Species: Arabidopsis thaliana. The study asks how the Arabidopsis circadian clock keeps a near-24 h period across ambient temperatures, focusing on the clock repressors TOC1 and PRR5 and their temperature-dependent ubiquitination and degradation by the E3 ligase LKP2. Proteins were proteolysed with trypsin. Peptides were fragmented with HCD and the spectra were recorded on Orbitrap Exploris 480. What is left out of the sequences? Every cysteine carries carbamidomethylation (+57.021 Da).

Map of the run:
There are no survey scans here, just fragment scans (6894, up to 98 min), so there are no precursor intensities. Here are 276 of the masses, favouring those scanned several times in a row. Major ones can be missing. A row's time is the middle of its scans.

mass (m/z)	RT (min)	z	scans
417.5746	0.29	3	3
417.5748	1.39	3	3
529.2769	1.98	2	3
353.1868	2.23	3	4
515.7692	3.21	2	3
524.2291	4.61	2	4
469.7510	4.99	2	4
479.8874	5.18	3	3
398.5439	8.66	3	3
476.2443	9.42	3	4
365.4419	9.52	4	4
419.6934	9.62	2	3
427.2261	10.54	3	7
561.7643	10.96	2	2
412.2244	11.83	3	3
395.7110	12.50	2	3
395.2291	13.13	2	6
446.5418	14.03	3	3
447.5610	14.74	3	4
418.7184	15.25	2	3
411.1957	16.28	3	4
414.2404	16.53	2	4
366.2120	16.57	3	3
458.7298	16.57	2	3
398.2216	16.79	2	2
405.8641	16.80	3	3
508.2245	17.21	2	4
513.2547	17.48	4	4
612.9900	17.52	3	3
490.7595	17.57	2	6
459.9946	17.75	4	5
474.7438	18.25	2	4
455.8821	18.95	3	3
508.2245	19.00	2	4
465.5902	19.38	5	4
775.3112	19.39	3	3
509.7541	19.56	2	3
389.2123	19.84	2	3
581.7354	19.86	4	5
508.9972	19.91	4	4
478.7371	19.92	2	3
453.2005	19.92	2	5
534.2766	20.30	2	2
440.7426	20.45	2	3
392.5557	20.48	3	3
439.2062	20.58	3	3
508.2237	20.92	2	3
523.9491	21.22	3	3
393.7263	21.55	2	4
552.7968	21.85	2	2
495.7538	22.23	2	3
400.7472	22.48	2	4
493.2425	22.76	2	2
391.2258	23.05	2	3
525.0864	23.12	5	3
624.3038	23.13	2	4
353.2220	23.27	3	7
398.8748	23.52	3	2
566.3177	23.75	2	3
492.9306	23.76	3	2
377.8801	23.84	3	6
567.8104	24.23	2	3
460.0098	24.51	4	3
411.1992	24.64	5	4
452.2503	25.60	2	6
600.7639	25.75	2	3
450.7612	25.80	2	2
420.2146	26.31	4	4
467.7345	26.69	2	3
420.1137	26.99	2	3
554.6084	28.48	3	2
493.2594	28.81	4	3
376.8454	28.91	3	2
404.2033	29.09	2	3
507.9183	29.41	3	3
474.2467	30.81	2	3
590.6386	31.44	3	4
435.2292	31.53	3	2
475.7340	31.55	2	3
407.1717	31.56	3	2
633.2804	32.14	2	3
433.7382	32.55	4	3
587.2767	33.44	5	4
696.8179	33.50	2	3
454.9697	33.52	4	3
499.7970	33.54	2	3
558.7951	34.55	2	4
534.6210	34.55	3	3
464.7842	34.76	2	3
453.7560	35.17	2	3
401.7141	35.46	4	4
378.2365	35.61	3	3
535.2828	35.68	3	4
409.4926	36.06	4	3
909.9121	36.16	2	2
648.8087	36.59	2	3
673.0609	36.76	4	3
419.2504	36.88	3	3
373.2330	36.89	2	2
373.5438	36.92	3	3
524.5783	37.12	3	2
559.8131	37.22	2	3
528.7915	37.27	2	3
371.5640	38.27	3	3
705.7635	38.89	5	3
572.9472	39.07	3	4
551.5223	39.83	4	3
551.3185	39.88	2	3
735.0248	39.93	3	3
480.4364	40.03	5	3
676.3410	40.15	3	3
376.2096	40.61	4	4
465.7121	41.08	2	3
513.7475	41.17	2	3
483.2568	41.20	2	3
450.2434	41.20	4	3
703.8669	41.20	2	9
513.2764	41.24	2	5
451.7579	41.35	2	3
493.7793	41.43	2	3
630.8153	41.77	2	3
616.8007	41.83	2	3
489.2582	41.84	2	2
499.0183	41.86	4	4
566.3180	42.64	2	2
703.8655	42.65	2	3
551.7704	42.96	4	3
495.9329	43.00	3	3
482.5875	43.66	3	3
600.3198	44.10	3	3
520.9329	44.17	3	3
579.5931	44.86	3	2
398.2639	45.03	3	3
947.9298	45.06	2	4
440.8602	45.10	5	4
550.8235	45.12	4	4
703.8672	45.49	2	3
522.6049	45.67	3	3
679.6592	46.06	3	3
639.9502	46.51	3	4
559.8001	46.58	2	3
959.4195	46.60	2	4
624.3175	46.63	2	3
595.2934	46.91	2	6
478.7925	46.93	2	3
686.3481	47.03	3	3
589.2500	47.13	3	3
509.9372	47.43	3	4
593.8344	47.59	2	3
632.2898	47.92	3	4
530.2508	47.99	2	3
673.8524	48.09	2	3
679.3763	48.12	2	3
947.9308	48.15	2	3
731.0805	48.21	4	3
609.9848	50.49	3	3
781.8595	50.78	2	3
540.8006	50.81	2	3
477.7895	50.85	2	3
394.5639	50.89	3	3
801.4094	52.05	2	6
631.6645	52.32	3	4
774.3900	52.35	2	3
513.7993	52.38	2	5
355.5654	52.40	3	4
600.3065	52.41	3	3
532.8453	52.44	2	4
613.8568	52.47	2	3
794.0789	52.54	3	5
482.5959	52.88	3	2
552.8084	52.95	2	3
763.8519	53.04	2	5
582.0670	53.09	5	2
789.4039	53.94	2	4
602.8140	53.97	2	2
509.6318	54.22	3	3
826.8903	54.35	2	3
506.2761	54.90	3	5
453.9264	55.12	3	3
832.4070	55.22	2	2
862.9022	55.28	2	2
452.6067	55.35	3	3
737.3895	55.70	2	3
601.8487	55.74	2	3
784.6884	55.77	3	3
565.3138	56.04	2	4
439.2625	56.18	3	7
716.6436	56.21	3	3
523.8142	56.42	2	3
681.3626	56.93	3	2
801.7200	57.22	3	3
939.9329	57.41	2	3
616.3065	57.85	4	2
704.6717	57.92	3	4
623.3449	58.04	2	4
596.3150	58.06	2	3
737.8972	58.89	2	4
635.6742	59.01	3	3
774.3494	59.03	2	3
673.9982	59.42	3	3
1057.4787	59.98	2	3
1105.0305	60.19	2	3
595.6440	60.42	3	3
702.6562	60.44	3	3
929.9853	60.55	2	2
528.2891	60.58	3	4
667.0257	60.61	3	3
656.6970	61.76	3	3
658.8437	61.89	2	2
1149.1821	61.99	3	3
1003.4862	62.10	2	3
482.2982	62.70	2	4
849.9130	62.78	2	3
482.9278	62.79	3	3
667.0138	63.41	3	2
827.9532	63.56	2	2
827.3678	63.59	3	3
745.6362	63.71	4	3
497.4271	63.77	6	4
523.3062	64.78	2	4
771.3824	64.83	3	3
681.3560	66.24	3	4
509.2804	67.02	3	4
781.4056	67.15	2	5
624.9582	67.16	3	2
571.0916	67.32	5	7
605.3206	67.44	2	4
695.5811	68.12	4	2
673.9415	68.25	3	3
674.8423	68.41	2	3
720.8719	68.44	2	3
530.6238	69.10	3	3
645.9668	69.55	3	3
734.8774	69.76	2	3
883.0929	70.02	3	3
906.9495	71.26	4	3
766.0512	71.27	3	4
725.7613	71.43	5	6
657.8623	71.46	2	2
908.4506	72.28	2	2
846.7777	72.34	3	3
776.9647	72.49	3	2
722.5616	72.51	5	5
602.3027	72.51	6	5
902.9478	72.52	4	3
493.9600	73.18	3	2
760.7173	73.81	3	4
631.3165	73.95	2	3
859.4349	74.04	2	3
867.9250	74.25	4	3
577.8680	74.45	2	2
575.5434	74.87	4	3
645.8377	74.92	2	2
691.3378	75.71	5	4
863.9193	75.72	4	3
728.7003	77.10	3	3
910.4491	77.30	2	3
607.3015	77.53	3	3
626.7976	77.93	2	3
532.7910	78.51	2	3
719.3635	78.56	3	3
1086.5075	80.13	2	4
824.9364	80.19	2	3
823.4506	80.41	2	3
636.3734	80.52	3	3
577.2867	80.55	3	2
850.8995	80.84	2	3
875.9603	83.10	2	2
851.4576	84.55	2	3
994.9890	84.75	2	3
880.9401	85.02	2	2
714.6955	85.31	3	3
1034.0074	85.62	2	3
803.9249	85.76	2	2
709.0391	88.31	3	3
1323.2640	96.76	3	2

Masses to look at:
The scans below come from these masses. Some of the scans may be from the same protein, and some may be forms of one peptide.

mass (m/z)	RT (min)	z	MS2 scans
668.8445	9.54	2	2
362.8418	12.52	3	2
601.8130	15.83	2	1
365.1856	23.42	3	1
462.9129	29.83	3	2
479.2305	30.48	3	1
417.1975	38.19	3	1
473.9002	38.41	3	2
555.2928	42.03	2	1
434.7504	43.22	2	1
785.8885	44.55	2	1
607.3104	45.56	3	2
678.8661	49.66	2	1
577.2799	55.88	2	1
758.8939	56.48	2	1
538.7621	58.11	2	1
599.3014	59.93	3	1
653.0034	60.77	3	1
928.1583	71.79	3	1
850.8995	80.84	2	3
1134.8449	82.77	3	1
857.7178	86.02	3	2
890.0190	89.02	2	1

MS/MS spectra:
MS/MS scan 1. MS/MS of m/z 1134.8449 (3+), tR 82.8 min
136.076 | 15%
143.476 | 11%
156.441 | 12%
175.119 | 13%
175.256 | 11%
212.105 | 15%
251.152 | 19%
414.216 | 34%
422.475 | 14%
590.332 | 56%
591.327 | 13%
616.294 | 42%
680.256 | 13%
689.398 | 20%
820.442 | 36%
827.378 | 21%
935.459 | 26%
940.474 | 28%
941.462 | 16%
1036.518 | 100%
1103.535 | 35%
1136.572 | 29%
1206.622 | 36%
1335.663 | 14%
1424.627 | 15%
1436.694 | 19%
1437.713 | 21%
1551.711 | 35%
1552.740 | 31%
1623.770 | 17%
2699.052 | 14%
Assignment: IHYMAPNIYCCGAGTAADTEAVTDMVSSQLR
Estimated confidence: near certain, 99%
Ion assignments: 175.12 -> y1+ | 590.33 -> y5+ | 689.40 -> y6+ | 820.44 -> y7+ | 935.46 -> y8+ | 1036.52 -> y9+ | 1206.62 -> y11+ | 1335.66 -> y12+ | 1436.69 -> y13+ | 1551.71 -> y14+ | 251.15 -> b2+ | 414.22 -> b3+ | 616.29 -> b5+ | 827.38 -> b7+ | 940.47 -> b8+ | 1103.54 -> b9+ | 212.11 -> int PN | 136.08 -> imm. Y

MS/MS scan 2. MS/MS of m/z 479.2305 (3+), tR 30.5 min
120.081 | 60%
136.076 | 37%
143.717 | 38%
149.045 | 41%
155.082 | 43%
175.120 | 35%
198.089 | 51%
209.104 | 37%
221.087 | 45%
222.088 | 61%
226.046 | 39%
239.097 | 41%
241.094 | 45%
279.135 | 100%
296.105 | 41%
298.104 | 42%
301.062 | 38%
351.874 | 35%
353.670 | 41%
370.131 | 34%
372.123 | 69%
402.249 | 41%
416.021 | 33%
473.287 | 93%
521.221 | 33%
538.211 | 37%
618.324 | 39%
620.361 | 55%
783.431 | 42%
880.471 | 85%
Assignment: EAM[+15.9949]AHPYFAQVR
Estimated confidence: very likely, 90%
Ion assignments: 175.12 -> y1+ | 402.25 -> y3+ | 473.29 -> y4+ | 620.36 -> y5+ | 783.43 -> y6+ | 880.47 -> y7+ | 538.21 -> b5-H2O+ | 120.08 -> imm. F | 136.08 -> imm. Y

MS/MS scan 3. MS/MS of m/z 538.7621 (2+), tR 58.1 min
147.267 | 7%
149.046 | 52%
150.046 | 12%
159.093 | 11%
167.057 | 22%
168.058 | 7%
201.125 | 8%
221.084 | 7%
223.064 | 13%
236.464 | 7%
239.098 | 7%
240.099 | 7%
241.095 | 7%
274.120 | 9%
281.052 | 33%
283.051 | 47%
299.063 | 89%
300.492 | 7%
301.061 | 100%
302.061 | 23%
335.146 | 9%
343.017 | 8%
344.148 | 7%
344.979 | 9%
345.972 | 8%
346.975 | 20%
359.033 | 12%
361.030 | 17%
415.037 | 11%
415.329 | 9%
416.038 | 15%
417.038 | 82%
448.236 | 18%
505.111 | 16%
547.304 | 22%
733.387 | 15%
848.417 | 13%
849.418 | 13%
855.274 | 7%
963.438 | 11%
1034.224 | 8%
Assignment: LDDWVLCR
Estimated confidence: very likely, 90%
Ion assignments: 335.15 -> y2+ | 448.24 -> y3+ | 547.30 -> y4+ | 733.39 -> y5+ | 848.42 -> y6+ | 963.44 -> y7+ | 344.15 -> b3+ | 201.13 -> a2+ | 159.09 -> imm. W | 849.42 -> y6+ M+1

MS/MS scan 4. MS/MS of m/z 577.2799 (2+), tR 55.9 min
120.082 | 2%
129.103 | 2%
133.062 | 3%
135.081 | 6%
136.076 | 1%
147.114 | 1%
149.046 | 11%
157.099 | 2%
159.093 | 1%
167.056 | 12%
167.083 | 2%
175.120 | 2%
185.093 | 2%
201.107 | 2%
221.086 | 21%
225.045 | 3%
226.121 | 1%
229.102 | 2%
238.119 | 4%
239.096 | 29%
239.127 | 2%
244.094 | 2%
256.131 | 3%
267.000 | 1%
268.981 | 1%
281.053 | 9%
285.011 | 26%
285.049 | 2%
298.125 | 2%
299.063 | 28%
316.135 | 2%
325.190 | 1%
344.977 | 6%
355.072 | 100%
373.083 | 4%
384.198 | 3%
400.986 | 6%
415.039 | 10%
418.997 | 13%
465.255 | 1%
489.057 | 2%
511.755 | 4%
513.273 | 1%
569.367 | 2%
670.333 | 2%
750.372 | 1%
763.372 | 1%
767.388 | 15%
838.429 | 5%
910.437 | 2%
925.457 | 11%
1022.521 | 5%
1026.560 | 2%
Assignment: MPSAPSNFFR
Estimated confidence: very likely, 90%
Ion assignments: 175.12 -> y1+ | 670.33 -> y5+ | 767.39 -> y6+ | 384.20 -> y6++ | 838.43 -> y7+ | 925.46 -> y8+ | 1022.52 -> y9+ | 511.76 -> y9++ | 229.10 -> b2+ | 316.14 -> b3+ | 750.37 -> y6-NH3+ | 298.13 -> b3-H2O+ | 201.11 -> a2+ | 120.08 -> imm. F

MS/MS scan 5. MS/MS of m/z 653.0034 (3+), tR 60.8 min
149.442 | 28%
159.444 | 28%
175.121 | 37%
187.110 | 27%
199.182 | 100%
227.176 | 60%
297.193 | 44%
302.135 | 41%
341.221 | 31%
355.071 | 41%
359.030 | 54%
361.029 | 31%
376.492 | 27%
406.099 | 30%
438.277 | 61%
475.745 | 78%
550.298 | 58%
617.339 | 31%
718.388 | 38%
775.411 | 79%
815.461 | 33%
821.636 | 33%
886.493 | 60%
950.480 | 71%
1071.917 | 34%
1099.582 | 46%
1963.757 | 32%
Assignment: VSDVSQEIPGGIGTGTGGGLR
Estimated confidence: very likely, 90%
Ion assignments: 175.12 -> y1+ | 617.34 -> y7+ | 718.39 -> y8+ | 775.41 -> y9+ | 1099.58 -> y13+ | 550.30 -> y13++ | 187.11 -> b2+ | 302.14 -> b3+

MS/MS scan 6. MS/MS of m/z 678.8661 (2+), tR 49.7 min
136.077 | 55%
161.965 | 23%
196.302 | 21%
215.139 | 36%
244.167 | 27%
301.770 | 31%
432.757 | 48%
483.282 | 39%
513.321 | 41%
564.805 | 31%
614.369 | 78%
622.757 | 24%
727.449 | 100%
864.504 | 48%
Assignment: DLYTHLTPIQR
Estimated confidence: near certain, 99%
Ion assignments: 513.32 -> y4+ | 614.37 -> y5+ | 727.45 -> y6+ | 864.50 -> y7+ | 432.76 -> y7++ | 483.28 -> y8++ | 564.81 -> y9++ | 215.14 -> int LT | 136.08 -> imm. Y

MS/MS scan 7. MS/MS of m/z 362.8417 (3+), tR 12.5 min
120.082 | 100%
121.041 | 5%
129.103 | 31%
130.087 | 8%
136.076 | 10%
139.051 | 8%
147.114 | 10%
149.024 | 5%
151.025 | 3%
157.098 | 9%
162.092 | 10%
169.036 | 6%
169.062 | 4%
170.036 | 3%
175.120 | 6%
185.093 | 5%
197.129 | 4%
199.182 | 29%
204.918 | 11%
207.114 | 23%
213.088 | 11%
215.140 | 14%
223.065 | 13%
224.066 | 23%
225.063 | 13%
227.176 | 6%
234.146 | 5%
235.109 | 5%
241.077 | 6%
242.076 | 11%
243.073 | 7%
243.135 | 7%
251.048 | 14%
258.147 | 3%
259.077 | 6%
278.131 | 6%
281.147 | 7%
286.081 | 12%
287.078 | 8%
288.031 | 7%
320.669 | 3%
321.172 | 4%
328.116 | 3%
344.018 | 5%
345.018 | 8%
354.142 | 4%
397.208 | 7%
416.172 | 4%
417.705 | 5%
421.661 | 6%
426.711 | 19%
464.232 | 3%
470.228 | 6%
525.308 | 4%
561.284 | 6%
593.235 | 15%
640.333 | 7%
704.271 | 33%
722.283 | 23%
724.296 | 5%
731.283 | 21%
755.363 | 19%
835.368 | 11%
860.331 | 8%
Assignment: FSPDDKYSK
Estimated confidence: near certain, 99%
Ion assignments: 147.11 -> y1+ | 234.15 -> y2+ | 397.21 -> y3+ | 525.31 -> y4+ | 640.33 -> y5+ | 320.67 -> y5++ | 755.36 -> y6+ | 426.71 -> y7++ | 470.23 -> y8++ | 235.11 -> b2+ | 129.10 -> y1-H2O+ | 130.09 -> y1-NH3+ | 417.71 -> y7-H2O++ | 835.37 -> b7-H2O+ | 207.11 -> a2+ | 328.12 -> int PDD | 120.08 -> imm. F | 136.08 -> imm. Y

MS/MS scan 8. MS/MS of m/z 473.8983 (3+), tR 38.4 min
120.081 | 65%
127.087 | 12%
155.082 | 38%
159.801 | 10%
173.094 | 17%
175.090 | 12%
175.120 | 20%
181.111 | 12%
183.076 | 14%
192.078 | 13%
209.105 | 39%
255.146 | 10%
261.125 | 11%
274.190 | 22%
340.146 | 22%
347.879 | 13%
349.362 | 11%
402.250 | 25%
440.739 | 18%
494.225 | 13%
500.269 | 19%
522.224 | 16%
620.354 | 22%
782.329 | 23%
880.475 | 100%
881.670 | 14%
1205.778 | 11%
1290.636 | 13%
Against scan 2, the neutral mass is about 16.00 Da lighter. Shared peaks include that scan's y1+, y3+, y5+ and y7+.
Assignment: EAMAHPYFAQVR
Estimated confidence: near certain, 99%
Ion assignments: 175.12 -> y1+ | 274.19 -> y2+ | 402.25 -> y3+ | 620.35 -> y5+ | 880.48 -> y7+ | 440.74 -> y7++ | 1290.64 -> y11+ | 183.08 -> b2-H2O+ | 522.22 -> b5-H2O+ | 782.33 -> b7-H2O+ | 173.09 -> a2+ | 181.11 -> int AH-CO | 209.11 -> int AH | 261.13 -> int PY | 340.15 -> int MAH | 120.08 -> imm. F

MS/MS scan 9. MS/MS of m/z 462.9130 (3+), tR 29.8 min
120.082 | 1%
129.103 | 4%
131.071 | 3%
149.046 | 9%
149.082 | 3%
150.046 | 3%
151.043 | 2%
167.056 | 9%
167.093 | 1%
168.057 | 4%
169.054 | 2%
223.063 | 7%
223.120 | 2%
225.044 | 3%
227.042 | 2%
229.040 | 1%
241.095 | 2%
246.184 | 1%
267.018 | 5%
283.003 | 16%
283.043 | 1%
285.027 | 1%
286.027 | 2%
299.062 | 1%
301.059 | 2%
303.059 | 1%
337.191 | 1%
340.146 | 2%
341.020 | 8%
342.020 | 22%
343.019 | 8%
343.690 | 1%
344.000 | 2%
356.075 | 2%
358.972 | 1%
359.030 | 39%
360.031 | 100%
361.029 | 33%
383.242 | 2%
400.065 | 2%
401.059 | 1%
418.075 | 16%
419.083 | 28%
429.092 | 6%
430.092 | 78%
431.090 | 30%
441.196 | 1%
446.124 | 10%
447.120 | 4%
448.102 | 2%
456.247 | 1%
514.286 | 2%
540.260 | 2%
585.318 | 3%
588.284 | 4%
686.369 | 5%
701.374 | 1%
Assignment: CKELGITAMHVK
Estimated confidence: very likely, 90%
Ion assignments: 246.18 -> y2+ | 383.24 -> y3+ | 514.29 -> y4+ | 585.32 -> y5+ | 686.37 -> y6+ | 343.69 -> y6++ | 588.28 -> b5+ | 701.37 -> b6+ | 129.10 -> y1-H2O+

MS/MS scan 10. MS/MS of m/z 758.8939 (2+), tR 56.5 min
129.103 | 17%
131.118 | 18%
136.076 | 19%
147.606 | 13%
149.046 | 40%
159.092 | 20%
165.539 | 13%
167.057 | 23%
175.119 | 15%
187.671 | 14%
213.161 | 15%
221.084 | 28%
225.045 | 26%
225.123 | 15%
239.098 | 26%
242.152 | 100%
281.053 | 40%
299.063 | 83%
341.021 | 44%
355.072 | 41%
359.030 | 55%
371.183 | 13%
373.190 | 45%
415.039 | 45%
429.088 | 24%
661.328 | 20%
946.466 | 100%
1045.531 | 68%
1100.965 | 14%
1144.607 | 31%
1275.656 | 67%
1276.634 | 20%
Assignment: IQMVVGDIATQGER
Estimated confidence: very likely, 90%
Ion assignments: 175.12 -> y1+ | 661.33 -> y6+ | 946.47 -> y9+ | 1045.53 -> y10+ | 1144.61 -> y11+ | 1275.66 -> y12+ | 242.15 -> b2+ | 373.19 -> b3+ | 225.12 -> b2-NH3+

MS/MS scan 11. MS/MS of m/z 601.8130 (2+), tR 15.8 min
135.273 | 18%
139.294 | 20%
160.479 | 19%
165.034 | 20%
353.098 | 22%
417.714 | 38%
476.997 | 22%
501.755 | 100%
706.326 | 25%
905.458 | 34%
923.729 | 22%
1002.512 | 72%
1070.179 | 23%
Assignment: VTPAKDEVMGR
Estimated confidence: very likely, 90%
Ion assignments: 706.33 -> y6+ | 417.71 -> y7++ | 905.46 -> y8+ | 1002.51 -> y9+ | 501.76 -> y9++

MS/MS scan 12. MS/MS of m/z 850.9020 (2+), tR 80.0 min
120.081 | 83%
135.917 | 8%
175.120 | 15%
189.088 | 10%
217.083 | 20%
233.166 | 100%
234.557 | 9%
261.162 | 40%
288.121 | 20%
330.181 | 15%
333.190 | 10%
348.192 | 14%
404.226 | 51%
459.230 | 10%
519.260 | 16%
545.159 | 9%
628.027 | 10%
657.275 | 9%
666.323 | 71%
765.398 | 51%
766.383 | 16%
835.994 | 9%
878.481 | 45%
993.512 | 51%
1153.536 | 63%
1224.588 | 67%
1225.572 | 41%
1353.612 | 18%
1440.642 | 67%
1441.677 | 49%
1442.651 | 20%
Assignment: FLSEACDLVFDAASR
Estimated confidence: near certain, 99%
Ion assignments: 175.12 -> y1+ | 333.19 -> y3+ | 404.23 -> y4+ | 519.26 -> y5+ | 666.32 -> y6+ | 765.40 -> y7+ | 878.48 -> y8+ | 993.51 -> y9+ | 1153.54 -> y10+ | 1224.59 -> y11+ | 1353.61 -> y12+ | 1440.64 -> y13+ | 261.16 -> b2+ | 348.19 -> b3+ | 330.18 -> b3-H2O+ | 459.23 -> b4-H2O+ | 233.17 -> a2+ | 189.09 -> int SE-CO | 217.08 -> int SE | 288.12 -> int SEA | 120.08 -> imm. F

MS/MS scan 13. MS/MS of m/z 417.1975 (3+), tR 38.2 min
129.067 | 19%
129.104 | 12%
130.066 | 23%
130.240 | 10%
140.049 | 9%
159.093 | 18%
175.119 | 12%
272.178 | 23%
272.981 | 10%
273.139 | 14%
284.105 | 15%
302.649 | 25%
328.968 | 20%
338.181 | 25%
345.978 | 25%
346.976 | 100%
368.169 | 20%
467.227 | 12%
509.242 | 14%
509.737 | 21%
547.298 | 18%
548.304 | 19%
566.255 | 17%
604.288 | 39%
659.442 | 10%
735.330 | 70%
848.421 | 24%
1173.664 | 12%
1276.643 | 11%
Assignment: TNWIMHEYR
Estimated confidence: near certain, 99%
Ion assignments: 175.12 -> y1+ | 338.18 -> y2+ | 467.23 -> y3+ | 604.29 -> y4+ | 302.65 -> y4++ | 735.33 -> y5+ | 368.17 -> y5++ | 848.42 -> y6+ | 509.24 -> y7-NH3++ | 566.26 -> y8-NH3++ | 159.09 -> imm. W

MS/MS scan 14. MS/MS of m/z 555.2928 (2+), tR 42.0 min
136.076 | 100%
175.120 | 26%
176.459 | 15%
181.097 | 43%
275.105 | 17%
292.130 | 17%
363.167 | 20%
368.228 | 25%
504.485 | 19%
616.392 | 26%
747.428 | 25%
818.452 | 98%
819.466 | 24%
Assignment: YQAMSIVAAR
Estimated confidence: very likely, 90%
Ion assignments: 175.12 -> y1+ | 747.43 -> y7+ | 818.45 -> y8+ | 292.13 -> b2+ | 363.17 -> b3+ | 275.11 -> b2-NH3+ | 136.08 -> imm. Y

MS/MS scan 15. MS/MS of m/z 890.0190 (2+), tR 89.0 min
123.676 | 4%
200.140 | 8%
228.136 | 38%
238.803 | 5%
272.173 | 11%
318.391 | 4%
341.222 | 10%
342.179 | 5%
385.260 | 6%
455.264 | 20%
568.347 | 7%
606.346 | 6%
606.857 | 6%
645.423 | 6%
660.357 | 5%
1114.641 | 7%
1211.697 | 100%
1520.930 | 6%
Assignment: LNLNIPQNNIFLLPR
Estimated confidence: near certain, 99%
Ion assignments: 272.17 -> y2+ | 385.26 -> y3+ | 1114.64 -> y9+ | 1211.70 -> y10+ | 606.35 -> y10++ | 228.14 -> b2+ | 341.22 -> b3+ | 455.26 -> b4+ | 568.35 -> b5+ | 200.14 -> a2+ | 342.18 -> int NLN

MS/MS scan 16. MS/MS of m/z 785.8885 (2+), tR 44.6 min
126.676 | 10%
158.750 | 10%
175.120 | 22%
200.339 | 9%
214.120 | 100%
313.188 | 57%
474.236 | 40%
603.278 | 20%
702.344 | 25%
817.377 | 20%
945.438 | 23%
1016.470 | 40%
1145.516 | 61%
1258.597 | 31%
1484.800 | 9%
Assignment: VNVIEAQDVEPSDR
Estimated confidence: near certain, 99%
Ion assignments: 175.12 -> y1+ | 474.24 -> y4+ | 603.28 -> y5+ | 702.34 -> y6+ | 817.38 -> y7+ | 945.44 -> y8+ | 1016.47 -> y9+ | 1145.52 -> y10+ | 1258.60 -> y11+ | 214.12 -> b2+ | 313.19 -> b3+

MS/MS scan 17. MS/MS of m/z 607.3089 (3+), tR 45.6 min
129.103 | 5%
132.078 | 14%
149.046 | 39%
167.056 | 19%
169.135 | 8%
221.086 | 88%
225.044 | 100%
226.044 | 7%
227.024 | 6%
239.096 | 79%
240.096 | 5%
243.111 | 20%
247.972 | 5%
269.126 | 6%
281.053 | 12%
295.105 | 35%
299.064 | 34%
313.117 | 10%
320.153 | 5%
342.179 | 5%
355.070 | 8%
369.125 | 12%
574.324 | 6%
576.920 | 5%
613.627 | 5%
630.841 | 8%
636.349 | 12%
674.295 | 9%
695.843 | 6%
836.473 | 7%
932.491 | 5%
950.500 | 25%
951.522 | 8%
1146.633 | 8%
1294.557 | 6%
Assignment: NQVAM[+15.9949]NPVNTVFDAKR
Estimated confidence: very likely, 90%
Ion assignments: 636.35 -> y5+ | 836.47 -> y7+ | 1146.63 -> y10+ | 630.84 -> y11++ | 243.11 -> b2+ | 342.18 -> b3+ | 674.30 -> b6+ | 932.49 -> y8-H2O+ | 695.84 -> y12-NH3++

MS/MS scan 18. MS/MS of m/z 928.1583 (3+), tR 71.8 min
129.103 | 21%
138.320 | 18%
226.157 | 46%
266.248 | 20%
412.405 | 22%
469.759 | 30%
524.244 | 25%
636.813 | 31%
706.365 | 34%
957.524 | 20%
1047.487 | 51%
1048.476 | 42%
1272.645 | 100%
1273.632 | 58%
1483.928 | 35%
Assignment: ARQEVLGTTIIGGTIPKPEDAPESFR
Estimated confidence: toss-up, 60%
Ion assignments: 706.37 -> y6+ | 1047.49 -> y9+ | 524.24 -> y9++ | 1272.65 -> y11+ | 636.81 -> y11++ | 469.76 -> b9-H2O++ | 226.16 -> int PK

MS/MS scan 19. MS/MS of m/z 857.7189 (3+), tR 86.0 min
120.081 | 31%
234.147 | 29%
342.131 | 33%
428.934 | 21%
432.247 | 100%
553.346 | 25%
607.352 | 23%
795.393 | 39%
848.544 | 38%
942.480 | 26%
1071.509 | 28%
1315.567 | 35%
Assignment: VSWAEAASPDELDEEFDTFPTSK
Estimated confidence: toss-up, 60%
Ion assignments: 234.15 -> y2+ | 432.25 -> y4+ | 795.39 -> y7+ | 1071.51 -> y9+ | 1315.57 -> y11+ | 342.13 -> int PDE | 120.08 -> imm. F

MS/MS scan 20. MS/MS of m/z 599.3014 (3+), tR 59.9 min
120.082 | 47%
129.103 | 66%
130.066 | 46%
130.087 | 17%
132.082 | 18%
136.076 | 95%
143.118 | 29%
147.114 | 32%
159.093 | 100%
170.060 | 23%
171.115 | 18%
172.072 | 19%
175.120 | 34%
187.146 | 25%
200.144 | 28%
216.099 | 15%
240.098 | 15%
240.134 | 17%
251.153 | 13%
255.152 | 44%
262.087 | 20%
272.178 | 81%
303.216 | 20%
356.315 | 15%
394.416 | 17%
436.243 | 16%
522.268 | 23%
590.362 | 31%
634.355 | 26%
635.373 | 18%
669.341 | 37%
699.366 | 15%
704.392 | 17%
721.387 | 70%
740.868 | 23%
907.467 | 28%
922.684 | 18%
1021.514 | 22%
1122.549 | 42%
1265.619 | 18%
Assignment: WLGGM[+15.9949]LTNWSTTEKR
Estimated confidence: very likely, 85%
Lower-ranked matches: W[+15.9949]LGGMLTNWSTTEKR, long shot, 5%
Too few site-determining ions to place the modification firmly.
Ion assignments for the first candidate: 175.12 -> y1+ | 303.22 -> y2+ | 634.36 -> y5+ | 721.39 -> y6+ | 907.47 -> y7+ | 1021.51 -> y8+ | 1122.55 -> y9+ | 272.18 -> a2+ | 262.09 -> int GGM[+15.9949] | 159.09 -> imm. W

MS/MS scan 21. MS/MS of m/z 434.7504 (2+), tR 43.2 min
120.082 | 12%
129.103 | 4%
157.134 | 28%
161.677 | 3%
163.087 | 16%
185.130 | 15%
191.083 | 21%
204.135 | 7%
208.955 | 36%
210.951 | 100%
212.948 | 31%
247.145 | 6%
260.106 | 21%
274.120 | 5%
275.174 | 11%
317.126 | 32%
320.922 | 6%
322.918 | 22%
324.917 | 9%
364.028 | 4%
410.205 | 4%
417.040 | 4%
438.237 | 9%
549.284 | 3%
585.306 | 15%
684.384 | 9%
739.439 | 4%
Assignment: ALVFYAGK
Estimated confidence: near certain, 99%
Ion assignments: 204.14 -> y2+ | 275.17 -> y3+ | 438.24 -> y4+ | 585.31 -> y5+ | 185.13 -> b2+ | 129.10 -> y1-H2O+ | 157.13 -> a2+ | 120.08 -> imm. F

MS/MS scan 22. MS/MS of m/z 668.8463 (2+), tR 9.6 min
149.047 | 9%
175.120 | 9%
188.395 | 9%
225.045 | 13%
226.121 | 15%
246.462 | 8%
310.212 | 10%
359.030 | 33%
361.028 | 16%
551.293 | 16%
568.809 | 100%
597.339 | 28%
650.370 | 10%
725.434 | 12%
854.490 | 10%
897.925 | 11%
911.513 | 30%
Assignment: EAPQGEKPEPVR
Estimated confidence: near certain, 99%
Ion assignments: 175.12 -> y1+ | 597.34 -> y5+ | 725.43 -> y6+ | 568.81 -> y10++ | 226.12 -> int PQ

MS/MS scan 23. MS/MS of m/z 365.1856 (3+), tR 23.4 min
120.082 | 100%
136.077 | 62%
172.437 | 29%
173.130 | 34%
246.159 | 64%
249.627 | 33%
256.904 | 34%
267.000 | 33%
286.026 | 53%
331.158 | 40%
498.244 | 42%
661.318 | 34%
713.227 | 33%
Assignment: LFTAYHDAR
Estimated confidence: very likely, 90%
Ion assignments: 246.16 -> y2+ | 498.24 -> y4+ | 249.63 -> y4++ | 331.16 -> y5++ | 120.08 -> imm. F | 136.08 -> imm. Y

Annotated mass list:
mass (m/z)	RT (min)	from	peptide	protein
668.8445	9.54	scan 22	EAPQGEKPEPVR	RPS15A
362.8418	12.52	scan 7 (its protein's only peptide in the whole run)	FSPDDKYSK	At2g20490 (rests on one peptide)
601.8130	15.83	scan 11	VTPAKDEVMGR	FTIP1
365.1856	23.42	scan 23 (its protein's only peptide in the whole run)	LFTAYHDAR	Signal recognition particle subunit SRP68 (A0A654GEA1) (rests on one peptide)
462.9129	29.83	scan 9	CKELGITAMHVK	RPS14A (or a close relative)
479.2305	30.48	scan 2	EAM[+15.9949]AHPYFAQVR	CKA2
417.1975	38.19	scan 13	TNWIMHEYR	NAC102 (or a close relative)
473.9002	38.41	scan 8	EAMAHPYFAQVR	CKA2
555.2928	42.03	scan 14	YQAMSIVAAR	FTIP1
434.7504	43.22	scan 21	ALVFYAGK	NAC102 (or a close relative)
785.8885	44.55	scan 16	VNVIEAQDVEPSDR	FTIP1
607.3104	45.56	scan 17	NQVAM[+15.9949]NPVNTVFDAKR	HSP70-1 (or a close relative)
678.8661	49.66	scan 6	DLYTHLTPIQR	CAC3
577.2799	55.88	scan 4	MPSAPSNFFR	FTIP1
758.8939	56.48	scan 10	IQMVVGDIATQGER	FTIP1
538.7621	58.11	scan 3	LDDWVLCR	NAC102 (or a close relative)
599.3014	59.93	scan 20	WLGGM[+15.9949]LTNWSTTEKR (site uncertain)	rps2
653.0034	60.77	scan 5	VSDVSQEIPGGIGTGTGGGLR	hypothetical protein (A0A654GBI9)
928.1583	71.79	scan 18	ARQEVLGTTIIGGTIPKPEDAPESFR (uncertain)	rpoB, if the peptide is right
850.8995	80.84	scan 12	FLSEACDLVFDAASR	rps2
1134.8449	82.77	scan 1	IHYMAPNIYCCGAGTAADTEAVTDMVSSQLR	PBB1 (or a close relative)
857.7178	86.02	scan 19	VSWAEAASPDELDEEFDTFPTSK (uncertain)	FTIP1, if the peptide is right
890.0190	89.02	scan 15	LNLNIPQNNIFLLPR	rpoB

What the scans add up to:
- Scans 3, 13 and 21: 3 peptides of NAC domain-containing protein 102 (NAC102, Q8H115). These scans cover residues 151-158, 165-173 and 191-198 of its 312 residues. Each could also come from a close relative.
- Scans 4, 10, 11, 14 and 16: 5 peptides of FT-interacting protein 1 (FTIP1, Q9FL59). These scans cover residues 221-234, 289-299, 550-559, 709-722 and 775-784 of its 794 residues. Scan 19 may belong here too.
- Scans 12 and 20: 2 peptides of Small ribosomal subunit protein uS2c (rps2, P56797). These scans cover residues 53-67 and 100-114 of its 236 residues.